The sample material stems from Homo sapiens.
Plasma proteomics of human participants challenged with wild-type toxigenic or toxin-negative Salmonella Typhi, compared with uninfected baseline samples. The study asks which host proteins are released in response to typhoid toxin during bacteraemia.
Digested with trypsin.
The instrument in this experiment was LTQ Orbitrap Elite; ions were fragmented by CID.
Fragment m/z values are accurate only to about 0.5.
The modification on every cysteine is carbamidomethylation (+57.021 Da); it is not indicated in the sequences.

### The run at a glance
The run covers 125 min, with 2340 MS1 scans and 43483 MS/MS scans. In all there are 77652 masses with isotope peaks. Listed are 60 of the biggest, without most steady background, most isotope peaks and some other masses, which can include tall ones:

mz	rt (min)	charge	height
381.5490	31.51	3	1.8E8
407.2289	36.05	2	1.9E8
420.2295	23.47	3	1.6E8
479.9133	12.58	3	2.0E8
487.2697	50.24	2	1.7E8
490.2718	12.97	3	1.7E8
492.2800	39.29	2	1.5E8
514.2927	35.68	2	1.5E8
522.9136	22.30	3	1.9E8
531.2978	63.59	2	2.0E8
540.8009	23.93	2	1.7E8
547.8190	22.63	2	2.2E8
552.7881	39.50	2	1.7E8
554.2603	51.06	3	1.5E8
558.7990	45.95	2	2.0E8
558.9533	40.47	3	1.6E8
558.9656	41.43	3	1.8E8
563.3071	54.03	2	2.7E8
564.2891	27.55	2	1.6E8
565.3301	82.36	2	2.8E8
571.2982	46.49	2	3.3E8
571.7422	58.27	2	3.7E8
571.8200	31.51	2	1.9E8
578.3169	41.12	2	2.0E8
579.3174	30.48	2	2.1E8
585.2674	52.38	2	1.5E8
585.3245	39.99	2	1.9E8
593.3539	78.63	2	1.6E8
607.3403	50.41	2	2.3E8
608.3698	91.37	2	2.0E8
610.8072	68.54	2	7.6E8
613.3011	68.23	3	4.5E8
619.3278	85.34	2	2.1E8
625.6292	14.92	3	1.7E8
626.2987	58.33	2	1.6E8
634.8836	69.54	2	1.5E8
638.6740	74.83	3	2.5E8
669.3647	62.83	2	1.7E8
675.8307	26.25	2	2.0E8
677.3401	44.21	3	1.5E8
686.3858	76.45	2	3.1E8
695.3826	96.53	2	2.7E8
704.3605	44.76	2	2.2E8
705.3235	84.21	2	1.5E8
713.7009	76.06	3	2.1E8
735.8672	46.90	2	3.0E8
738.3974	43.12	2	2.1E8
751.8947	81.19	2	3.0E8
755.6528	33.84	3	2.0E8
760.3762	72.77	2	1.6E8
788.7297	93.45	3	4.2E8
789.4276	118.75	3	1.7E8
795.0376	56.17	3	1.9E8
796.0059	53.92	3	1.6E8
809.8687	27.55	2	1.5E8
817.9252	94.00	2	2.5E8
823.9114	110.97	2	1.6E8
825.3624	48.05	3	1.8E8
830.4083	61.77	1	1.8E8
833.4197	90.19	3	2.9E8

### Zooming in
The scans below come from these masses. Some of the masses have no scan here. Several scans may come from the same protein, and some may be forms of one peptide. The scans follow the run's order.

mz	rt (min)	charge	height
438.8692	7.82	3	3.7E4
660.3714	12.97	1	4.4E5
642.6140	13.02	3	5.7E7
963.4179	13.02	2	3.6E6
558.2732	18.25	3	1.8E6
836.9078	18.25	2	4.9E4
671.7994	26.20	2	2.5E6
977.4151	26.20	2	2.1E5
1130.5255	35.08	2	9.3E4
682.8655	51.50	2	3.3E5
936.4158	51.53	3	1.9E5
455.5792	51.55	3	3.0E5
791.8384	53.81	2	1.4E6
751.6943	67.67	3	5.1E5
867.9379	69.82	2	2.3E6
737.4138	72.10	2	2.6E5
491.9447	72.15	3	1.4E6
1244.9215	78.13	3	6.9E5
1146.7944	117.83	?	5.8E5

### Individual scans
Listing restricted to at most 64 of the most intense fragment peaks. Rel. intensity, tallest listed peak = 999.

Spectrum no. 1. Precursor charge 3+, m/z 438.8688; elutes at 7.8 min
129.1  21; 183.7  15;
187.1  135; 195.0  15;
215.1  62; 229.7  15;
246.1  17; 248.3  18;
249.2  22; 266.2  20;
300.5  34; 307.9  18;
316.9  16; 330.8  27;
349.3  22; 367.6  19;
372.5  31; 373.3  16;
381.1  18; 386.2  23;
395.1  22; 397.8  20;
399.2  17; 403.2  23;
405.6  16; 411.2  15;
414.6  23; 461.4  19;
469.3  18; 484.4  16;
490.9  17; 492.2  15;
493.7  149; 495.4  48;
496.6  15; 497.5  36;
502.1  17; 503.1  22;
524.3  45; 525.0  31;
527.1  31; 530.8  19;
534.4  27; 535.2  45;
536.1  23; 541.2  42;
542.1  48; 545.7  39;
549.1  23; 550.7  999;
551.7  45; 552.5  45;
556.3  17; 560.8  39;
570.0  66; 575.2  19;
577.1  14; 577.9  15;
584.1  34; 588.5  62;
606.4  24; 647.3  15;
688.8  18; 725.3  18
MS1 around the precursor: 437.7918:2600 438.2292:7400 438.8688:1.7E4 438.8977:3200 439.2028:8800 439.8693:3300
Top candidate: TINPAVDHCCK (prob. 60%); or other (prob. 40%)
Protein: Afamin (AFM, P43652), if the peptide is right
Peaks accounted for:
129.1  21 "y(1)-H2O"; 183.7  15 "unassigned";
187.1  135 "a(2)"; 195.0  15 "unassigned";
215.1  62 "b(2)"; 229.7  15 "unassigned";
246.1  17 "unassigned"; 248.3  18 "unassigned";
249.2  22 "b(5)++"; 266.2  20 "unassigned";
300.5  34 "unassigned"; 307.9  18 "unassigned";
316.9  16 "unassigned"; 330.8  27 "unassigned";
349.3  22 "unassigned"; 367.6  19 "unassigned";
372.5  31 "unassigned"; 373.3  16 "unassigned";
381.1  18 "unassigned"; 386.2  23 "unassigned";
395.1  22 "unassigned"; 397.8  20 "unassigned";
399.2  17 "unassigned"; 403.2  23 "unassigned";
405.6  16 "unassigned"; 411.2  15 "unassigned";
414.6  23 "unassigned"; 461.4  19 "unassigned";
469.3  18 "unassigned"; 484.4  16 "unassigned";
490.9  17 "unassigned"; 492.2  15 "unassigned";
493.7  149 "y(8)++"; 495.4  48 "unassigned";
496.6  15 "unassigned"; 497.5  36 "unassigned";
502.1  17 "unassigned"; 503.1  22 "unassigned";
524.3  45 "unassigned"; 525.0  31 "unassigned";
527.1  31 "unassigned"; 530.8  19 "unassigned";
534.4  27 "unassigned"; 535.2  45 "unassigned";
536.1  23 "unassigned"; 541.2  42 "unassigned";
542.1  48 "unassigned"; 545.7  39 "unassigned";
549.1  23 "unassigned"; 550.7  999 "y(9)++";
551.7  45 "unassigned"; 552.5  45 "unassigned";
556.3  17 "unassigned"; 560.8  39 "unassigned";
570.0  66 "unassigned"; 575.2  19 "unassigned";
577.1  14 "unassigned"; 577.9  15 "unassigned";
584.1  34 "unassigned"; 588.5  62 "unassigned";
606.4  24 "unassigned"; 647.3  15 "unassigned";
688.8  18 "unassigned"; 725.3  18 "unassigned"

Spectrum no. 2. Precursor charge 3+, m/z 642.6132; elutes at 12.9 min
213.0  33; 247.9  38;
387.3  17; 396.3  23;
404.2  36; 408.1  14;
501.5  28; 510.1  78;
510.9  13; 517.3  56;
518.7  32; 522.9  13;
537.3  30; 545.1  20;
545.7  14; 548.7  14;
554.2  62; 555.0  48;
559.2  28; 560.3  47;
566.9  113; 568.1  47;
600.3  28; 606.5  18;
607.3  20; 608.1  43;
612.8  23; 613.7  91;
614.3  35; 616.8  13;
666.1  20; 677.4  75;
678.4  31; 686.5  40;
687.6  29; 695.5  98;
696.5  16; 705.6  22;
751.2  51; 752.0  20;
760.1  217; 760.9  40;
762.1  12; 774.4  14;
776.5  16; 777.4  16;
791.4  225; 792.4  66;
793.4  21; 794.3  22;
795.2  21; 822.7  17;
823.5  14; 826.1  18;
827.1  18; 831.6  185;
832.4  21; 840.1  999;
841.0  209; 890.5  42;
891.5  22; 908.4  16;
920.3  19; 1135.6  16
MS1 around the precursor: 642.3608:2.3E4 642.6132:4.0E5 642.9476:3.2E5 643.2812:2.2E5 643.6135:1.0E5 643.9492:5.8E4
Top candidate: SCCEEQNKVNCLQTR (prob. 99%)
Protein: Afamin (AFM, P43652)
Peaks accounted for:
213.0  33 "unassigned"; 247.9  38 "b(2)";
387.3  17 "unassigned"; 396.3  23 "y(6)++";
404.2  36 "y(3)"; 408.1  14 "b(3)";
501.5  28 "unassigned"; 510.1  78 "unassigned";
510.9  13 "unassigned"; 517.3  56 "y(4)";
518.7  32 "b(8)++"; 522.9  13 "unassigned";
537.3  30 "b(4)"; 545.1  20 "unassigned";
545.7  14 "unassigned"; 548.7  14 "unassigned";
554.2  62 "unassigned"; 555.0  48 "unassigned";
559.2  28 "b(9)-H2O++"; 560.3  47 "unassigned";
566.9  113 "y(9)++"; 568.1  47 "unassigned";
600.3  28 "unassigned"; 606.5  18 "unassigned";
607.3  20 "unassigned"; 608.1  43 "unassigned";
612.8  23 "unassigned"; 613.7  91 "y(14)+++";
614.3  35 "unassigned"; 616.8  13 "unassigned";
666.1  20 "b(5)"; 677.4  75 "y(5)";
678.4  31 "y(5) isotope"; 686.5  40 "unassigned";
687.6  29 "unassigned"; 695.5  98 "y(11)++";
696.5  16 "unassigned"; 705.6  22 "unassigned";
751.2  51 "unassigned"; 752.0  20 "unassigned";
760.1  217 "y(12)++"; 760.9  40 "unassigned";
762.1  12 "unassigned"; 774.4  14 "unassigned";
776.5  16 "unassigned"; 777.4  16 "unassigned";
791.4  225 "y(6)"; 792.4  66 "y(6) isotope";
793.4  21 "unassigned"; 794.3  22 "b(6)";
795.2  21 "unassigned"; 822.7  17 "unassigned";
823.5  14 "unassigned"; 826.1  18 "unassigned";
827.1  18 "unassigned"; 831.6  185 "y(13)-NH3++";
832.4  21 "unassigned"; 840.1  999 "y(13)++";
841.0  209 "unassigned"; 890.5  42 "y(7)";
891.5  22 "y(7) isotope"; 908.4  16 "unassigned";
920.3  19 "unassigned"; 1135.6  16 "unassigned"

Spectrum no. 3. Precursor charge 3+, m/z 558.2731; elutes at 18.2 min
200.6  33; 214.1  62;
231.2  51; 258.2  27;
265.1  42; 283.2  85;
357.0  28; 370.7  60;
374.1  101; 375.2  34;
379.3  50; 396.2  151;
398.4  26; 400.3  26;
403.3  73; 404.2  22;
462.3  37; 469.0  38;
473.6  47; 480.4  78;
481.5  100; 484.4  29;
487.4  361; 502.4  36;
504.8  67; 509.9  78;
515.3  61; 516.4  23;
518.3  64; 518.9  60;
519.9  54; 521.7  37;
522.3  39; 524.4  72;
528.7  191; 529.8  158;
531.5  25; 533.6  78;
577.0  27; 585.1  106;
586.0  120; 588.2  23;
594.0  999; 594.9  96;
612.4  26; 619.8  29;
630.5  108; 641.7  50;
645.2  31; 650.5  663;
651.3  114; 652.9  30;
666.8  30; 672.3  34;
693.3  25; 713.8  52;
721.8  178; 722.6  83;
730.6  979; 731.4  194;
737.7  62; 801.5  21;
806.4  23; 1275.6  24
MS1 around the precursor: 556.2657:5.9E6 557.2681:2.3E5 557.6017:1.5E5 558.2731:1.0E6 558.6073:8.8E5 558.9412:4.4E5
Top candidate: [Formyl]-GQCIINSNKDDRPK (prob. 90%)
Protein: Afamin (AFM, P43652)
Peaks accounted for:
200.6  33 "unassigned"; 214.1  62 "b(2)";
231.2  51 "unassigned"; 258.2  27 "unassigned";
265.1  42 "unassigned"; 283.2  85 "unassigned";
357.0  28 "unassigned"; 370.7  60 "unassigned";
374.1  101 "b(3)"; 375.2  34 "b(3) isotope";
379.3  50 "unassigned"; 396.2  151 "unassigned";
398.4  26 "unassigned"; 400.3  26 "y(3)";
403.3  73 "unassigned"; 404.2  22 "unassigned";
462.3  37 "unassigned"; 469.0  38 "unassigned";
473.6  47 "unassigned"; 480.4  78 "y(8)++";
481.5  100 "y(12)-H2O+++"; 484.4  29 "unassigned";
487.4  361 "b(4)"; 502.4  36 "unassigned";
504.8  67 "unassigned"; 509.9  78 "unassigned";
515.3  61 "y(4)"; 516.4  23 "y(4) isotope";
518.3  64 "unassigned"; 518.9  60 "unassigned";
519.9  54 "unassigned"; 521.7  37 "unassigned";
522.3  39 "b(9)++"; 524.4  72 "unassigned";
528.7  191 "y(9)-H2O++ or y(9)-NH3++"; 529.8  158 "unassigned";
531.5  25 "unassigned"; 533.6  78 "unassigned";
577.0  27 "unassigned"; 585.1  106 "y(10)-H2O++";
586.0  120 "unassigned"; 588.2  23 "unassigned";
594.0  999 "y(10)++"; 594.9  96 "unassigned";
612.4  26 "y(5)-H2O"; 619.8  29 "unassigned";
630.5  108 "y(5)"; 641.7  50 "unassigned";
645.2  31 "unassigned"; 650.5  663 "y(11)++";
651.3  114 "unassigned"; 652.9  30 "unassigned";
666.8  30 "unassigned"; 672.3  34 "unassigned";
693.3  25 "unassigned"; 713.8  52 "unassigned";
721.8  178 "y(12)-H2O++ or y(12)-NH3++"; 722.6  83 "unassigned";
730.6  979 "y(12)++"; 731.4  194 "unassigned";
737.7  62 "unassigned"; 801.5  21 "b(7)";
806.4  23 "unassigned"; 1275.6  24 "unassigned"

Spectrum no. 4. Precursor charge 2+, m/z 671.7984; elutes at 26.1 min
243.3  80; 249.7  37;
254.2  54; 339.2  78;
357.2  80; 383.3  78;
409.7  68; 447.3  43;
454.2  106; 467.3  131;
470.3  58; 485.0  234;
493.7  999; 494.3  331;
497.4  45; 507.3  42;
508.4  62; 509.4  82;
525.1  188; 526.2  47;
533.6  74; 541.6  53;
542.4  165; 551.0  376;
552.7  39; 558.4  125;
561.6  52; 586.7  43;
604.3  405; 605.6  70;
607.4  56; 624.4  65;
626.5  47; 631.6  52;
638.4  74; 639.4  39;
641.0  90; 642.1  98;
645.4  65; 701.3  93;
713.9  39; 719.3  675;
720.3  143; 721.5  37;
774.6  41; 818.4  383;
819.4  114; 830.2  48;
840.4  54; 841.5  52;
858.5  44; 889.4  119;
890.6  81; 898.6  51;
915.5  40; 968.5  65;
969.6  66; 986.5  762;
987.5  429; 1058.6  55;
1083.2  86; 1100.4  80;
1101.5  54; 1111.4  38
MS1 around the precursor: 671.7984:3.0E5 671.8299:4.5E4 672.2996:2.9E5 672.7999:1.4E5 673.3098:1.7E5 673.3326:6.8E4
Top candidate: [Formyl]-TINPAVDHCCK (prob. 80%); or T[Formyl]INPAVDHCCK (prob. 5%)
The doubt is over which residue is modified.
Protein: Afamin (AFM, P43652)
Peaks accounted for (top candidate):
243.3  80 "b(2)"; 249.7  37 "unassigned";
254.2  54 "unassigned"; 339.2  78 "b(3)-H2O";
357.2  80 "b(3)"; 383.3  78 "unassigned";
409.7  68 "y(6)++"; 447.3  43 "unassigned";
454.2  106 "b(4)"; 467.3  131 "y(3)";
470.3  58 "unassigned"; 485.0  234 "y(8)-H2O++";
493.7  999 "y(8)++"; 494.3  331 "unassigned";
497.4  45 "a(5)"; 507.3  42 "b(5)-H2O";
508.4  62 "b(5)-NH3"; 509.4  82 "unassigned";
525.1  188 "unassigned"; 526.2  47 "unassigned";
533.6  74 "unassigned"; 541.6  53 "unassigned";
542.4  165 "unassigned"; 551.0  376 "y(9)++";
552.7  39 "unassigned"; 558.4  125 "unassigned";
561.6  52 "unassigned"; 586.7  43 "unassigned";
604.3  405 "y(4)"; 605.6  70 "unassigned";
607.4  56 "unassigned"; 624.4  65 "b(6)";
626.5  47 "unassigned"; 631.6  52 "unassigned";
638.4  74 "unassigned"; 639.4  39 "unassigned";
641.0  90 "unassigned"; 642.1  98 "unassigned";
645.4  65 "unassigned"; 701.3  93 "y(5)-H2O";
713.9  39 "unassigned"; 719.3  675 "y(5)";
720.3  143 "y(5) isotope"; 721.5  37 "unassigned";
774.6  41 "unassigned"; 818.4  383 "y(6)";
819.4  114 "y(6) isotope"; 830.2  48 "unassigned";
840.4  54 "unassigned"; 841.5  52 "unassigned";
858.5  44 "b(8)-H2O"; 889.4  119 "y(7)";
890.6  81 "y(7) isotope"; 898.6  51 "unassigned";
915.5  40 "unassigned"; 968.5  65 "y(8)-H2O";
969.6  66 "unassigned"; 986.5  762 "y(8)";
987.5  429 "y(8) isotope"; 1058.6  55 "unassigned";
1083.2  86 "unassigned"; 1100.4  80 "y(9)";
1101.5  54 "y(9) isotope"; 1111.4  38 "unassigned"

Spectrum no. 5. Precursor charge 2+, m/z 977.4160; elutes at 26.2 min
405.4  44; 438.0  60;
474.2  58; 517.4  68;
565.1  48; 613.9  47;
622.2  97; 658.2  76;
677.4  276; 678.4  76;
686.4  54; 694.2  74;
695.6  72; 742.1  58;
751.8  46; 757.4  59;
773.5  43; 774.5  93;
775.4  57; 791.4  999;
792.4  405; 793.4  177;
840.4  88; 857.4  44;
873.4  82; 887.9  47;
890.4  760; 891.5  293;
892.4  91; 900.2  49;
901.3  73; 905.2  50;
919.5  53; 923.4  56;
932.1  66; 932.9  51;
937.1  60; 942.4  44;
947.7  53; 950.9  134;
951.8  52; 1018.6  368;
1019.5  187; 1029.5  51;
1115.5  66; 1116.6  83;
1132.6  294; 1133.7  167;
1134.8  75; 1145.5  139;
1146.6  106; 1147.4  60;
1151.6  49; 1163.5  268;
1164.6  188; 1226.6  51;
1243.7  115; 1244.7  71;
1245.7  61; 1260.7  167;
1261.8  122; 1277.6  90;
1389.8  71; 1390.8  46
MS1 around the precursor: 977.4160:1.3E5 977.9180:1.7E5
Relative to scan 2, this peptide measures about 28.00 Da heavier. Recurring here: scan 2's y(4), y(5), y(6) and y(7). Moved by the same mass: scan 2's b(4) to 565.1, b(5) to 694.2.
Top candidate: [Formyl]-SCCEEQNKVNCLQTR (prob. 75%); or S[Formyl]CCEEQNKVNCLQTR (prob. 10%); or other (prob. 15%)
The doubt is over which residue is modified.
Protein: Afamin (AFM, P43652)
Peaks accounted for (top candidate):
405.4  44 "unassigned"; 438.0  60 "unassigned";
474.2  58 "unassigned"; 517.4  68 "y(4)";
565.1  48 "b(4)"; 613.9  47 "unassigned";
622.2  97 "unassigned"; 658.2  76 "unassigned";
677.4  276 "y(5)"; 678.4  76 "y(5) isotope";
686.4  54 "unassigned"; 694.2  74 "b(5)";
695.6  72 "unassigned"; 742.1  58 "unassigned";
751.8  46 "unassigned"; 757.4  59 "unassigned";
773.5  43 "y(6)-H2O"; 774.5  93 "y(6)-NH3";
775.4  57 "y(6)-NH3 isotope"; 791.4  999 "y(6)";
792.4  405 "y(6) isotope"; 793.4  177 "unassigned";
840.4  88 "unassigned"; 857.4  44 "unassigned";
873.4  82 "y(7)-NH3"; 887.9  47 "unassigned";
890.4  760 "y(7)"; 891.5  293 "y(7) isotope";
892.4  91 "unassigned"; 900.2  49 "unassigned";
901.3  73 "unassigned"; 905.2  50 "unassigned";
919.5  53 "unassigned"; 923.4  56 "unassigned";
932.1  66 "unassigned"; 932.9  51 "unassigned";
937.1  60 "unassigned"; 942.4  44 "unassigned";
947.7  53 "unassigned"; 950.9  134 "unassigned";
951.8  52 "unassigned"; 1018.6  368 "y(8)";
1019.5  187 "y(8) isotope"; 1029.5  51 "unassigned";
1115.5  66 "y(9)-NH3"; 1116.6  83 "unassigned";
1132.6  294 "y(9)"; 1133.7  167 "y(9) isotope";
1134.8  75 "unassigned"; 1145.5  139 "b(9)-H2O";
1146.6  106 "b(9)-H2O isotope"; 1147.4  60 "unassigned";
1151.6  49 "unassigned"; 1163.5  268 "b(9)";
1164.6  188 "b(9) isotope"; 1226.6  51 "unassigned";
1243.7  115 "y(10)-NH3"; 1244.7  71 "y(10)-NH3 isotope";
1245.7  61 "unassigned"; 1260.7  167 "y(10)";
1261.8  122 "y(10) isotope"; 1277.6  90 "b(10)";
1389.8  71 "y(11)"; 1390.8  46 "y(11) isotope"

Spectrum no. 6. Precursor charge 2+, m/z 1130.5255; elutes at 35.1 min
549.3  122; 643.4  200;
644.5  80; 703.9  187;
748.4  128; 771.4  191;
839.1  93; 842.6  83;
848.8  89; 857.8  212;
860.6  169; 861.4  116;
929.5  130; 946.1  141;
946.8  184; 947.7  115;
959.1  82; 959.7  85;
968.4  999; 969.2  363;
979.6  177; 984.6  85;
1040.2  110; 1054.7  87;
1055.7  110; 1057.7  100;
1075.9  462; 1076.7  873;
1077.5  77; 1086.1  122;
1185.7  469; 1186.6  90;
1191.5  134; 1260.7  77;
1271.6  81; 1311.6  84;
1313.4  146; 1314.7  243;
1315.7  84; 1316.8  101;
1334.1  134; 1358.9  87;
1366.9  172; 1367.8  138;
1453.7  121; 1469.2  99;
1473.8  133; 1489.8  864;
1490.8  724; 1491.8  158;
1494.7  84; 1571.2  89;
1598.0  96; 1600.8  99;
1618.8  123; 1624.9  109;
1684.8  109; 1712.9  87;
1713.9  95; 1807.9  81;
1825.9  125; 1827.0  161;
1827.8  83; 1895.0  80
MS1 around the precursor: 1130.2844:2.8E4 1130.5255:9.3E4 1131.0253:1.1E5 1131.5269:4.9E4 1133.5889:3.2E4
Top candidate: [Formyl]-CHPGYKPTTDEPTTVICQK (prob. 80%); or other (prob. 20%)
Protein: C4b-binding protein alpha chain (C4BPA, P04003), if the peptide is right
Peaks accounted for:
549.3  122 "unassigned"; 643.4  200 "b(5)";
644.5  80 "b(5) isotope"; 703.9  187 "unassigned";
748.4  128 "y(6)"; 771.4  191 "b(6)";
839.1  93 "unassigned"; 842.6  83 "unassigned";
848.8  89 "unassigned"; 857.8  212 "unassigned";
860.6  169 "unassigned"; 861.4  116 "unassigned";
929.5  130 "unassigned"; 946.1  141 "unassigned";
946.8  184 "y(8)"; 947.7  115 "y(8) isotope";
959.1  82 "unassigned"; 959.7  85 "unassigned";
968.4  999 "y(17)++"; 969.2  363 "unassigned";
979.6  177 "unassigned"; 984.6  85 "unassigned";
1040.2  110 "unassigned"; 1054.7  87 "unassigned";
1055.7  110 "unassigned"; 1057.7  100 "y(9)-H2O or b(18)++";
1075.9  462 "y(9)"; 1076.7  873 "unassigned";
1077.5  77 "unassigned"; 1086.1  122 "unassigned";
1185.7  469 "b(10)"; 1186.6  90 "b(10) isotope";
1191.5  134 "unassigned"; 1260.7  77 "unassigned";
1271.6  81 "unassigned"; 1311.6  84 "unassigned";
1313.4  146 "unassigned"; 1314.7  243 "b(11)";
1315.7  84 "b(11) isotope"; 1316.8  101 "unassigned";
1334.1  134 "unassigned"; 1358.9  87 "unassigned";
1366.9  172 "unassigned"; 1367.8  138 "unassigned";
1453.7  121 "unassigned"; 1469.2  99 "unassigned";
1473.8  133 "unassigned"; 1489.8  864 "y(13)";
1490.8  724 "y(13) isotope"; 1491.8  158 "unassigned";
1494.7  84 "b(13)-H2O"; 1571.2  89 "unassigned";
1598.0  96 "unassigned"; 1600.8  99 "unassigned";
1618.8  123 "unassigned"; 1624.9  109 "unassigned";
1684.8  109 "unassigned"; 1712.9  87 "b(15)";
1713.9  95 "b(15) isotope"; 1807.9  81 "b(16)-H2O";
1825.9  125 "b(16)"; 1827.0  161 "b(16) isotope";
1827.8  83 "unassigned"; 1895.0  80 "unassigned"

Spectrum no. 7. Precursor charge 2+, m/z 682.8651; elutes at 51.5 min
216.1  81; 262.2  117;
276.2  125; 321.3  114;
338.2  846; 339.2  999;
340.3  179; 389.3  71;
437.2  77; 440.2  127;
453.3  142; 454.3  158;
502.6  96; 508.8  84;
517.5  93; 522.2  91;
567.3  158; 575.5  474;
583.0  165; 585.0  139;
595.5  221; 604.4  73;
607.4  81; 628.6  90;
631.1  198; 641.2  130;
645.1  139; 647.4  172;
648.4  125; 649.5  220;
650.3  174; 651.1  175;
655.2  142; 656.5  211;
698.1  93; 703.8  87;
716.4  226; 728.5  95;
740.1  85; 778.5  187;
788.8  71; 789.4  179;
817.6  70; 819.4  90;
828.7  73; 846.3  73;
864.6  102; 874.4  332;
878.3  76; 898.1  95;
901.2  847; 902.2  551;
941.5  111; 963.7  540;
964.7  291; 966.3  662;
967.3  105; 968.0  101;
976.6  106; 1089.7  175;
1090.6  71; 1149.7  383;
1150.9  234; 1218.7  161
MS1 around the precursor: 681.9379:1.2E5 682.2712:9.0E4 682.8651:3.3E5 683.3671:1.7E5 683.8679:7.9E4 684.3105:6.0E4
Top candidate: SQWGKEFLIEK (prob. 99%)
Protein: Complement C2 (C2, P06681)
Peaks accounted for:
216.1  81 "b(2)"; 262.2  117 "unassigned";
276.2  125 "y(2)"; 321.3  114 "unassigned";
338.2  846 "unassigned"; 339.2  999 "unassigned";
340.3  179 "unassigned"; 389.3  71 "y(3)";
437.2  77 "unassigned"; 440.2  127 "unassigned";
453.3  142 "unassigned"; 454.3  158 "unassigned";
502.6  96 "unassigned"; 508.8  84 "unassigned";
517.5  93 "unassigned"; 522.2  91 "unassigned";
567.3  158 "unassigned"; 575.5  474 "y(9)++";
583.0  165 "unassigned"; 585.0  139 "unassigned";
595.5  221 "unassigned"; 604.4  73 "unassigned";
607.4  81 "unassigned"; 628.6  90 "unassigned";
631.1  198 "unassigned"; 641.2  130 "unassigned";
645.1  139 "unassigned"; 647.4  172 "unassigned";
648.4  125 "unassigned"; 649.5  220 "y(5)";
650.3  174 "unassigned"; 651.1  175 "unassigned";
655.2  142 "unassigned"; 656.5  211 "unassigned";
698.1  93 "unassigned"; 703.8  87 "unassigned";
716.4  226 "b(6)"; 728.5  95 "unassigned";
740.1  85 "unassigned"; 778.5  187 "y(6)";
788.8  71 "unassigned"; 789.4  179 "unassigned";
817.6  70 "unassigned"; 819.4  90 "unassigned";
828.7  73 "unassigned"; 846.3  73 "b(7)-NH3";
864.6  102 "unassigned"; 874.4  332 "unassigned";
878.3  76 "unassigned"; 898.1  95 "unassigned";
901.2  847 "unassigned"; 902.2  551 "unassigned";
941.5  111 "unassigned"; 963.7  540 "y(8)";
964.7  291 "y(8) isotope"; 966.3  662 "unassigned";
967.3  105 "unassigned"; 968.0  101 "unassigned";
976.6  106 "b(8)"; 1089.7  175 "b(9)";
1090.6  71 "b(9) isotope"; 1149.7  383 "y(9)";
1150.9  234 "y(9) isotope"; 1218.7  161 "b(10)"

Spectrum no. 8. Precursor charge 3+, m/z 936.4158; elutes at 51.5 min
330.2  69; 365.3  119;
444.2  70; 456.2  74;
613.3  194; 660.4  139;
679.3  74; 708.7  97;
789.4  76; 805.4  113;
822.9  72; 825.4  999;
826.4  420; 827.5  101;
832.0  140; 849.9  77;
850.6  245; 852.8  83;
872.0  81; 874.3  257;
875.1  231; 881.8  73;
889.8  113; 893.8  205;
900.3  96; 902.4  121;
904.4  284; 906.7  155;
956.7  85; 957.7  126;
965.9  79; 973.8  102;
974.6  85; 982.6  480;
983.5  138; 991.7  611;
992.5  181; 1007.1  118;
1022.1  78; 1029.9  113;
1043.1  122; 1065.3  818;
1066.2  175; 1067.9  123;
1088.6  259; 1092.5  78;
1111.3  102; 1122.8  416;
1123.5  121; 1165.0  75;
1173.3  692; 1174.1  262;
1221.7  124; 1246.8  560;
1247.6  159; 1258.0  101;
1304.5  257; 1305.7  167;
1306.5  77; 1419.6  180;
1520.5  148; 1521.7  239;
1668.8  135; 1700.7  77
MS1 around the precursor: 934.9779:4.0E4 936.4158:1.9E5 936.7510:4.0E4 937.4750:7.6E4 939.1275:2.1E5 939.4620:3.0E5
Top candidate: EGKFTDSENVCQERDADPDTFFAK as its M+1 isotope (prob. 30%); or EGKFTDSENVCQ[Deamidated]ERDADPDTFFAK (prob. 5%); or other (prob. 65%)
Protein: Afamin (AFM, P43652), if the peptide is right
Peaks accounted for (top candidate):
330.2  69 "unassigned"; 365.3  119 "y(3)";
444.2  70 "b(4)-H2O"; 456.2  74 "unassigned";
613.3  194 "y(5)"; 660.4  139 "b(6)-H2O";
679.3  74 "unassigned"; 708.7  97 "unassigned";
789.4  76 "unassigned"; 805.4  113 "unassigned";
822.9  72 "unassigned"; 825.4  999 "y(7)";
826.4  420 "y(7) isotope"; 827.5  101 "unassigned";
832.0  140 "b(14)-H2O++"; 849.9  77 "unassigned";
850.6  245 "y(14)++"; 852.8  83 "unassigned";
872.0  81 "unassigned"; 874.3  257 "y(22)+++";
875.1  231 "unassigned"; 881.8  73 "unassigned";
889.8  113 "unassigned"; 893.8  205 "unassigned";
900.3  96 "y(15)++"; 902.4  121 "unassigned";
904.4  284 "unassigned"; 906.7  155 "unassigned";
956.7  85 "unassigned"; 957.7  126 "unassigned";
965.9  79 "unassigned"; 973.8  102 "unassigned";
974.6  85 "unassigned"; 982.6  480 "b(17)-H2O++";
983.5  138 "unassigned"; 991.7  611 "b(17)++";
992.5  181 "unassigned"; 1007.1  118 "unassigned";
1022.1  78 "unassigned"; 1029.9  113 "unassigned";
1043.1  122 "unassigned"; 1065.3  818 "y(18)++";
1066.2  175 "unassigned"; 1067.9  123 "unassigned";
1088.6  259 "b(19)-H2O++"; 1092.5  78 "unassigned";
1111.3  102 "unassigned"; 1122.8  416 "y(19)++";
1123.5  121 "unassigned"; 1165.0  75 "unassigned";
1173.3  692 "y(20)++"; 1174.1  262 "unassigned";
1221.7  124 "b(21)++"; 1246.8  560 "y(21)++";
1247.6  159 "unassigned"; 1258.0  101 "unassigned";
1304.5  257 "unassigned"; 1305.7  167 "unassigned";
1306.5  77 "unassigned"; 1419.6  180 "unassigned";
1520.5  148 "unassigned"; 1521.7  239 "y(13)-H2O";
1668.8  135 "unassigned"; 1700.7  77 "unassigned"

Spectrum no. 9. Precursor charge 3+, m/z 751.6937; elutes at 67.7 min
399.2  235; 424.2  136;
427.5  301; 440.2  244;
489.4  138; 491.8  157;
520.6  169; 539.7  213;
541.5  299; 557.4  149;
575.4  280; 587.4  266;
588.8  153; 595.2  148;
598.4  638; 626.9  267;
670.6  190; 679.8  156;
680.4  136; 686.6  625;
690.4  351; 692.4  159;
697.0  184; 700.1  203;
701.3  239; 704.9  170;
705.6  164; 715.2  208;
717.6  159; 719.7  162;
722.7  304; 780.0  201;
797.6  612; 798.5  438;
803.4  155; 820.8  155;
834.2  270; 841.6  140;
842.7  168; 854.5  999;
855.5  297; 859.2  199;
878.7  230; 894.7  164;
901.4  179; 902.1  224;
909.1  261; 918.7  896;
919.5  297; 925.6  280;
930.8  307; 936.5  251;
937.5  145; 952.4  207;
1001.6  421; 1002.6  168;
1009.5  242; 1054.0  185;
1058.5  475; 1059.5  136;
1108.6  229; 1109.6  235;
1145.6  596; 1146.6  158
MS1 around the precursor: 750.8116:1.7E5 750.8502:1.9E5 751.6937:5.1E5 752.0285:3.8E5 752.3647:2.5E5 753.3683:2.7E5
Top candidate: [Formyl]-KPDVSHGEMVSGFGPIYNYK (prob. 60%); or K[Formyl]PDVSHGEMVSGFGPIYNYK (prob. 20%); or other (prob. 20%)
The doubt is over which residue is modified.
Protein: C4b-binding protein alpha chain (C4BPA, P04003), if the peptide is right
Peaks accounted for (top candidate):
399.2  235 "unassigned"; 424.2  136 "y(3)";
427.5  301 "unassigned"; 440.2  244 "unassigned";
489.4  138 "unassigned"; 491.8  157 "unassigned";
520.6  169 "unassigned"; 539.7  213 "unassigned";
541.5  299 "unassigned"; 557.4  149 "unassigned";
575.4  280 "unassigned"; 587.4  266 "y(4)";
588.8  153 "unassigned"; 595.2  148 "unassigned";
598.4  638 "b(11)++"; 626.9  267 "b(12)++";
670.6  190 "unassigned"; 679.8  156 "unassigned";
680.4  136 "unassigned"; 686.6  625 "unassigned";
690.4  351 "unassigned"; 692.4  159 "b(6)";
697.0  184 "unassigned"; 700.1  203 "unassigned";
701.3  239 "unassigned"; 704.9  170 "unassigned";
705.6  164 "unassigned"; 715.2  208 "unassigned";
717.6  159 "unassigned"; 719.7  162 "unassigned";
722.7  304 "unassigned"; 780.0  201 "unassigned";
797.6  612 "y(6)"; 798.5  438 "unassigned";
803.4  155 "unassigned"; 820.8  155 "unassigned";
834.2  270 "b(16)++"; 841.6  140 "unassigned";
842.7  168 "unassigned"; 854.5  999 "y(7)";
855.5  297 "y(7) isotope"; 859.2  199 "unassigned";
878.7  230 "unassigned"; 894.7  164 "unassigned";
901.4  179 "unassigned"; 902.1  224 "unassigned";
909.1  261 "unassigned"; 918.7  896 "unassigned";
919.5  297 "unassigned"; 925.6  280 "unassigned";
930.8  307 "unassigned"; 936.5  251 "unassigned";
937.5  145 "unassigned"; 952.4  207 "unassigned";
1001.6  421 "y(8)"; 1002.6  168 "y(8) isotope";
1009.5  242 "b(9)"; 1054.0  185 "b(19)++";
1058.5  475 "y(9)"; 1059.5  136 "y(9) isotope";
1108.6  229 "b(10)"; 1109.6  235 "unassigned";
1145.6  596 "y(10)"; 1146.6  158 "y(10) isotope"

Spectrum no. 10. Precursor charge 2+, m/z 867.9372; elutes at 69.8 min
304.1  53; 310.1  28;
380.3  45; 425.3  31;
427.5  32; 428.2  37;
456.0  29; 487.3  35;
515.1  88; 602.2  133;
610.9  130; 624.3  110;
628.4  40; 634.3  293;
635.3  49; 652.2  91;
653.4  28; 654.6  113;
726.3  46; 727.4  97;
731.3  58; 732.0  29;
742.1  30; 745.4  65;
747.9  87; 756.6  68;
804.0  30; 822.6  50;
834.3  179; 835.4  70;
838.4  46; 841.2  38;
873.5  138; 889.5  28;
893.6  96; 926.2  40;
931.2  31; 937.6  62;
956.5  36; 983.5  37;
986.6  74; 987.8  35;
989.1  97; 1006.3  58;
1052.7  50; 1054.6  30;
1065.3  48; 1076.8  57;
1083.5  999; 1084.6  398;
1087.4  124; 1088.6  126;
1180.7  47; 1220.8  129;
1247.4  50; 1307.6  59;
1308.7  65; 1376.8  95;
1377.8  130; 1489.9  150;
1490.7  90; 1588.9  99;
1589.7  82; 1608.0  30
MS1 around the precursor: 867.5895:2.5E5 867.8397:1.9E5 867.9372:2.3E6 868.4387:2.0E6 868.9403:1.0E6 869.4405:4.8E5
Top candidate: [Formyl]-GVGWSHPLPQCEIVK (prob. 85%); or other (prob. 15%)
Protein: C4b-binding protein alpha chain (C4BPA, P04003)
Peaks accounted for:
304.1  53 "unassigned"; 310.1  28 "unassigned";
380.3  45 "unassigned"; 425.3  31 "unassigned";
427.5  32 "unassigned"; 428.2  37 "b(4)";
456.0  29 "unassigned"; 487.3  35 "a(5)";
515.1  88 "b(5)"; 602.2  133 "unassigned";
610.9  130 "y(10)++"; 624.3  110 "a(6) or b(11)++";
628.4  40 "unassigned"; 634.3  293 "b(6)-H2O";
635.3  49 "b(6)-H2O isotope"; 652.2  91 "b(6)";
653.4  28 "b(6) isotope"; 654.6  113 "y(11)++";
726.3  46 "unassigned"; 727.4  97 "unassigned";
731.3  58 "b(7)-H2O"; 732.0  29 "unassigned";
742.1  30 "unassigned"; 745.4  65 "unassigned";
747.9  87 "y(12)++"; 756.6  68 "unassigned";
804.0  30 "unassigned"; 822.6  50 "unassigned";
834.3  179 "unassigned"; 835.4  70 "unassigned";
838.4  46 "unassigned"; 841.2  38 "unassigned";
873.5  138 "y(7)"; 889.5  28 "unassigned";
893.6  96 "unassigned"; 926.2  40 "unassigned";
931.2  31 "unassigned"; 937.6  62 "unassigned";
956.5  36 "unassigned"; 983.5  37 "unassigned";
986.6  74 "y(8)"; 987.8  35 "unassigned";
989.1  97 "unassigned"; 1006.3  58 "unassigned";
1052.7  50 "unassigned"; 1054.6  30 "unassigned";
1065.3  48 "unassigned"; 1076.8  57 "unassigned";
1083.5  999 "y(9)"; 1084.6  398 "y(9) isotope";
1087.4  124 "b(10)"; 1088.6  126 "unassigned";
1180.7  47 "unassigned"; 1220.8  129 "y(10)";
1247.4  50 "unassigned"; 1307.6  59 "y(11)";
1308.7  65 "unassigned"; 1376.8  95 "b(12)";
1377.8  130 "unassigned"; 1489.9  150 "b(13)";
1490.7  90 "b(13) isotope"; 1588.9  99 "b(14)";
1589.7  82 "b(14) isotope"; 1608.0  30 "unassigned"

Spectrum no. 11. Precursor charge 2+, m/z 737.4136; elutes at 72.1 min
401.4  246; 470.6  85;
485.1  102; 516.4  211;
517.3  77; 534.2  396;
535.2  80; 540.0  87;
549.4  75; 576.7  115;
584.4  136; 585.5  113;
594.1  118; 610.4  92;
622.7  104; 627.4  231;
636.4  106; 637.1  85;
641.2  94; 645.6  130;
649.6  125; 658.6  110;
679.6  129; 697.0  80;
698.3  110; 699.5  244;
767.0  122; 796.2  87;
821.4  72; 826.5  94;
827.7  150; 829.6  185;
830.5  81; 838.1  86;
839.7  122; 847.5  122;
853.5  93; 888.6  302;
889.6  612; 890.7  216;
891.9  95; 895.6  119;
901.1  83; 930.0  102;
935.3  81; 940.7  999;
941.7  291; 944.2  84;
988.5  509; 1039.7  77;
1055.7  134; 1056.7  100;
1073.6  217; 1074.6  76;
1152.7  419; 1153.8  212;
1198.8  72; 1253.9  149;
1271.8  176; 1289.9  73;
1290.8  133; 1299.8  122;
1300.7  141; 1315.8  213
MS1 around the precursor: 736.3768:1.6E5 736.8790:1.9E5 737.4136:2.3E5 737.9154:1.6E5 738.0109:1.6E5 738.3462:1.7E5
Top candidate: [Formyl]-RHPDLSIPELLR (prob. 90%)
Protein: Afamin (AFM, P43652)
Peaks accounted for:
401.4  246 "y(3)"; 470.6  85 "unassigned";
485.1  102 "unassigned"; 516.4  211 "b(4)-H2O";
517.3  77 "unassigned"; 534.2  396 "b(4)";
535.2  80 "b(4) isotope"; 540.0  87 "unassigned";
549.4  75 "unassigned"; 576.7  115 "unassigned";
584.4  136 "unassigned"; 585.5  113 "unassigned";
594.1  118 "unassigned"; 610.4  92 "unassigned";
622.7  104 "unassigned"; 627.4  231 "y(5)";
636.4  106 "unassigned"; 637.1  85 "unassigned";
641.2  94 "unassigned"; 645.6  130 "y(11)++";
649.6  125 "unassigned"; 658.6  110 "unassigned";
679.6  129 "unassigned"; 697.0  80 "unassigned";
698.3  110 "unassigned"; 699.5  244 "unassigned";
767.0  122 "unassigned"; 796.2  87 "unassigned";
821.4  72 "unassigned"; 826.5  94 "unassigned";
827.7  150 "y(7)"; 829.6  185 "b(7)-H2O";
830.5  81 "unassigned"; 838.1  86 "unassigned";
839.7  122 "unassigned"; 847.5  122 "b(7)";
853.5  93 "unassigned"; 888.6  302 "unassigned";
889.6  612 "unassigned"; 890.7  216 "unassigned";
891.9  95 "unassigned"; 895.6  119 "unassigned";
901.1  83 "unassigned"; 930.0  102 "unassigned";
935.3  81 "unassigned"; 940.7  999 "y(8)";
941.7  291 "y(8) isotope"; 944.2  84 "unassigned";
988.5  509 "unassigned"; 1039.7  77 "unassigned";
1055.7  134 "y(9)"; 1056.7  100 "y(9) isotope";
1073.6  217 "b(9)"; 1074.6  76 "b(9) isotope";
1152.7  419 "y(10)"; 1153.8  212 "y(10) isotope";
1198.8  72 "unassigned"; 1253.9  149 "unassigned";
1271.8  176 "y(11)-H2O or a(11)"; 1289.9  73 "y(11)";
1290.8  133 "unassigned"; 1299.8  122 "b(11)";
1300.7  141 "unassigned"; 1315.8  213 "unassigned"

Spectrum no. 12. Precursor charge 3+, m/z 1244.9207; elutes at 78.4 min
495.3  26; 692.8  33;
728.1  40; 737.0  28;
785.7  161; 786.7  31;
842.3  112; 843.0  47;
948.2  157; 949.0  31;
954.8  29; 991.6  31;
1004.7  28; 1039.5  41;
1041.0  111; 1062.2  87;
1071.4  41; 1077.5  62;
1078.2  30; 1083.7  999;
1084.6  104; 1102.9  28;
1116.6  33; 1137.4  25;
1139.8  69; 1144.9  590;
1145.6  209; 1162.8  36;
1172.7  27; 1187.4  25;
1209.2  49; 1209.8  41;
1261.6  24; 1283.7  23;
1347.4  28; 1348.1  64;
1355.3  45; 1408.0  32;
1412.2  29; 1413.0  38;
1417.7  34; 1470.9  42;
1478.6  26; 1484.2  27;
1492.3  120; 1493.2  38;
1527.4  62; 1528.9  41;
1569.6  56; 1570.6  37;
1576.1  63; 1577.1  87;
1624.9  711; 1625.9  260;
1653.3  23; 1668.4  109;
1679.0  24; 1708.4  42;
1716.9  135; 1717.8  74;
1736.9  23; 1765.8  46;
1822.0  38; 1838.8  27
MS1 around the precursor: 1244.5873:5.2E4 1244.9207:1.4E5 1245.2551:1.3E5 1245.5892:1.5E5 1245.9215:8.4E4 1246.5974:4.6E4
Top candidate: WNPSPPACEPNSCIN[Deamidated]LPDIPHASWETYPRPTK (prob. 60%); or WNPSPPACEPN[Deamidated]SCINLPDIPHASWETYPRPTK (prob. 20%); or other (prob. 20%)
The doubt is over which residue is modified.
Protein: C4b-binding protein alpha chain (C4BPA, P04003)
Peaks accounted for (top candidate):
495.3  26 "unassigned"; 692.8  33 "unassigned";
728.1  40 "unassigned"; 737.0  28 "y(12)++";
785.7  161 "y(13)++"; 786.7  31 "unassigned";
842.3  112 "y(14)++"; 843.0  47 "unassigned";
948.2  157 "y(16)++"; 949.0  31 "unassigned";
954.8  29 "unassigned"; 991.6  31 "y(8)";
1004.7  28 "y(17)++"; 1039.5  41 "b(9)";
1041.0  111 "unassigned"; 1062.2  87 "y(18)++";
1071.4  41 "unassigned"; 1077.5  62 "unassigned";
1078.2  30 "unassigned"; 1083.7  999 "y(28)+++";
1084.6  104 "unassigned"; 1102.9  28 "unassigned";
1116.6  33 "unassigned"; 1137.4  25 "unassigned";
1139.8  69 "unassigned"; 1144.9  590 "y(30)+++";
1145.6  209 "unassigned"; 1162.8  36 "unassigned";
1172.7  27 "unassigned"; 1187.4  25 "unassigned";
1209.2  49 "unassigned"; 1209.8  41 "unassigned";
1261.6  24 "unassigned"; 1283.7  23 "unassigned";
1347.4  28 "unassigned"; 1348.1  64 "unassigned";
1355.3  45 "unassigned"; 1408.0  32 "unassigned";
1412.2  29 "y(24)++"; 1413.0  38 "unassigned";
1417.7  34 "unassigned"; 1470.9  42 "unassigned";
1478.6  26 "unassigned"; 1484.2  27 "unassigned";
1492.3  120 "y(25)++"; 1493.2  38 "unassigned";
1527.4  62 "unassigned"; 1528.9  41 "unassigned";
1569.6  56 "unassigned"; 1570.6  37 "unassigned";
1576.1  63 "unassigned"; 1577.1  87 "unassigned";
1624.9  711 "y(28)++"; 1625.9  260 "unassigned";
1653.3  23 "unassigned"; 1668.4  109 "y(29)++";
1679.0  24 "unassigned"; 1708.4  42 "unassigned";
1716.9  135 "y(30)++"; 1717.8  74 "unassigned";
1736.9  23 "unassigned"; 1765.8  46 "unassigned";
1822.0  38 "unassigned"; 1838.8  27 "b(16)"

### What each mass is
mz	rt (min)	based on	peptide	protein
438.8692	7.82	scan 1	TINPAVDHCCK (uncertain)	AFM, if the peptide is right
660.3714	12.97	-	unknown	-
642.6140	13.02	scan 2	SCCEEQNKVNCLQTR	AFM
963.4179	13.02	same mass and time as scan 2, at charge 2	SCCEEQNKVNCLQTR	AFM
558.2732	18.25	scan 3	[Formyl]-GQCIINSNKDDRPK	AFM
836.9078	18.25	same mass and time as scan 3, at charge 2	[Formyl]-GQCIINSNKDDRPK	AFM
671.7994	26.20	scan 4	[Formyl]-TINPAVDHCCK (site uncertain)	AFM
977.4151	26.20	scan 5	[Formyl]-SCCEEQNKVNCLQTR (site uncertain)	AFM
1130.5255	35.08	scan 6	[Formyl]-CHPGYKPTTDEPTTVICQK (uncertain)	C4BPA, if the peptide is right
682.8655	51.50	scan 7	SQWGKEFLIEK	C2
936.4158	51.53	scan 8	EGKFTDSENVCQERDADPDTFFAK as its M+1 isotope (only a guess)	AFM, if the peptide is right
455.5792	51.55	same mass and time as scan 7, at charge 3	SQWGKEFLIEK	C2
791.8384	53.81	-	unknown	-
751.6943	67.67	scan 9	[Formyl]-KPDVSHGEMVSGFGPIYNYK (uncertain)	C4BPA, if the peptide is right
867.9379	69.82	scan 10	[Formyl]-GVGWSHPLPQCEIVK	C4BPA
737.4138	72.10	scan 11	[Formyl]-RHPDLSIPELLR	AFM
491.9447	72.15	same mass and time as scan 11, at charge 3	[Formyl]-RHPDLSIPELLR	AFM
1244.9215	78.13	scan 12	WNPSPPACEPNSCIN[Deamidated]LPDIPHASWETYPRPTK (site uncertain)	C4BPA
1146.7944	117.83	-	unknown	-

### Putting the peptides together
- Scans 2, 3, 4, 5 and 11: 4 peptides of Afamin (AFM, P43652). These scans cover residues 191-205, 311-324, 361-372 and 490-500 of its 599 residues. Scans 1 and 8 may belong here too.
- Scans 10 and 12: 2 peptides of C4b-binding protein alpha chain (C4BPA, P04003). These scans cover residues 160-174 and 287-318 of its 597 residues. Scans 6 and 9 may belong here too.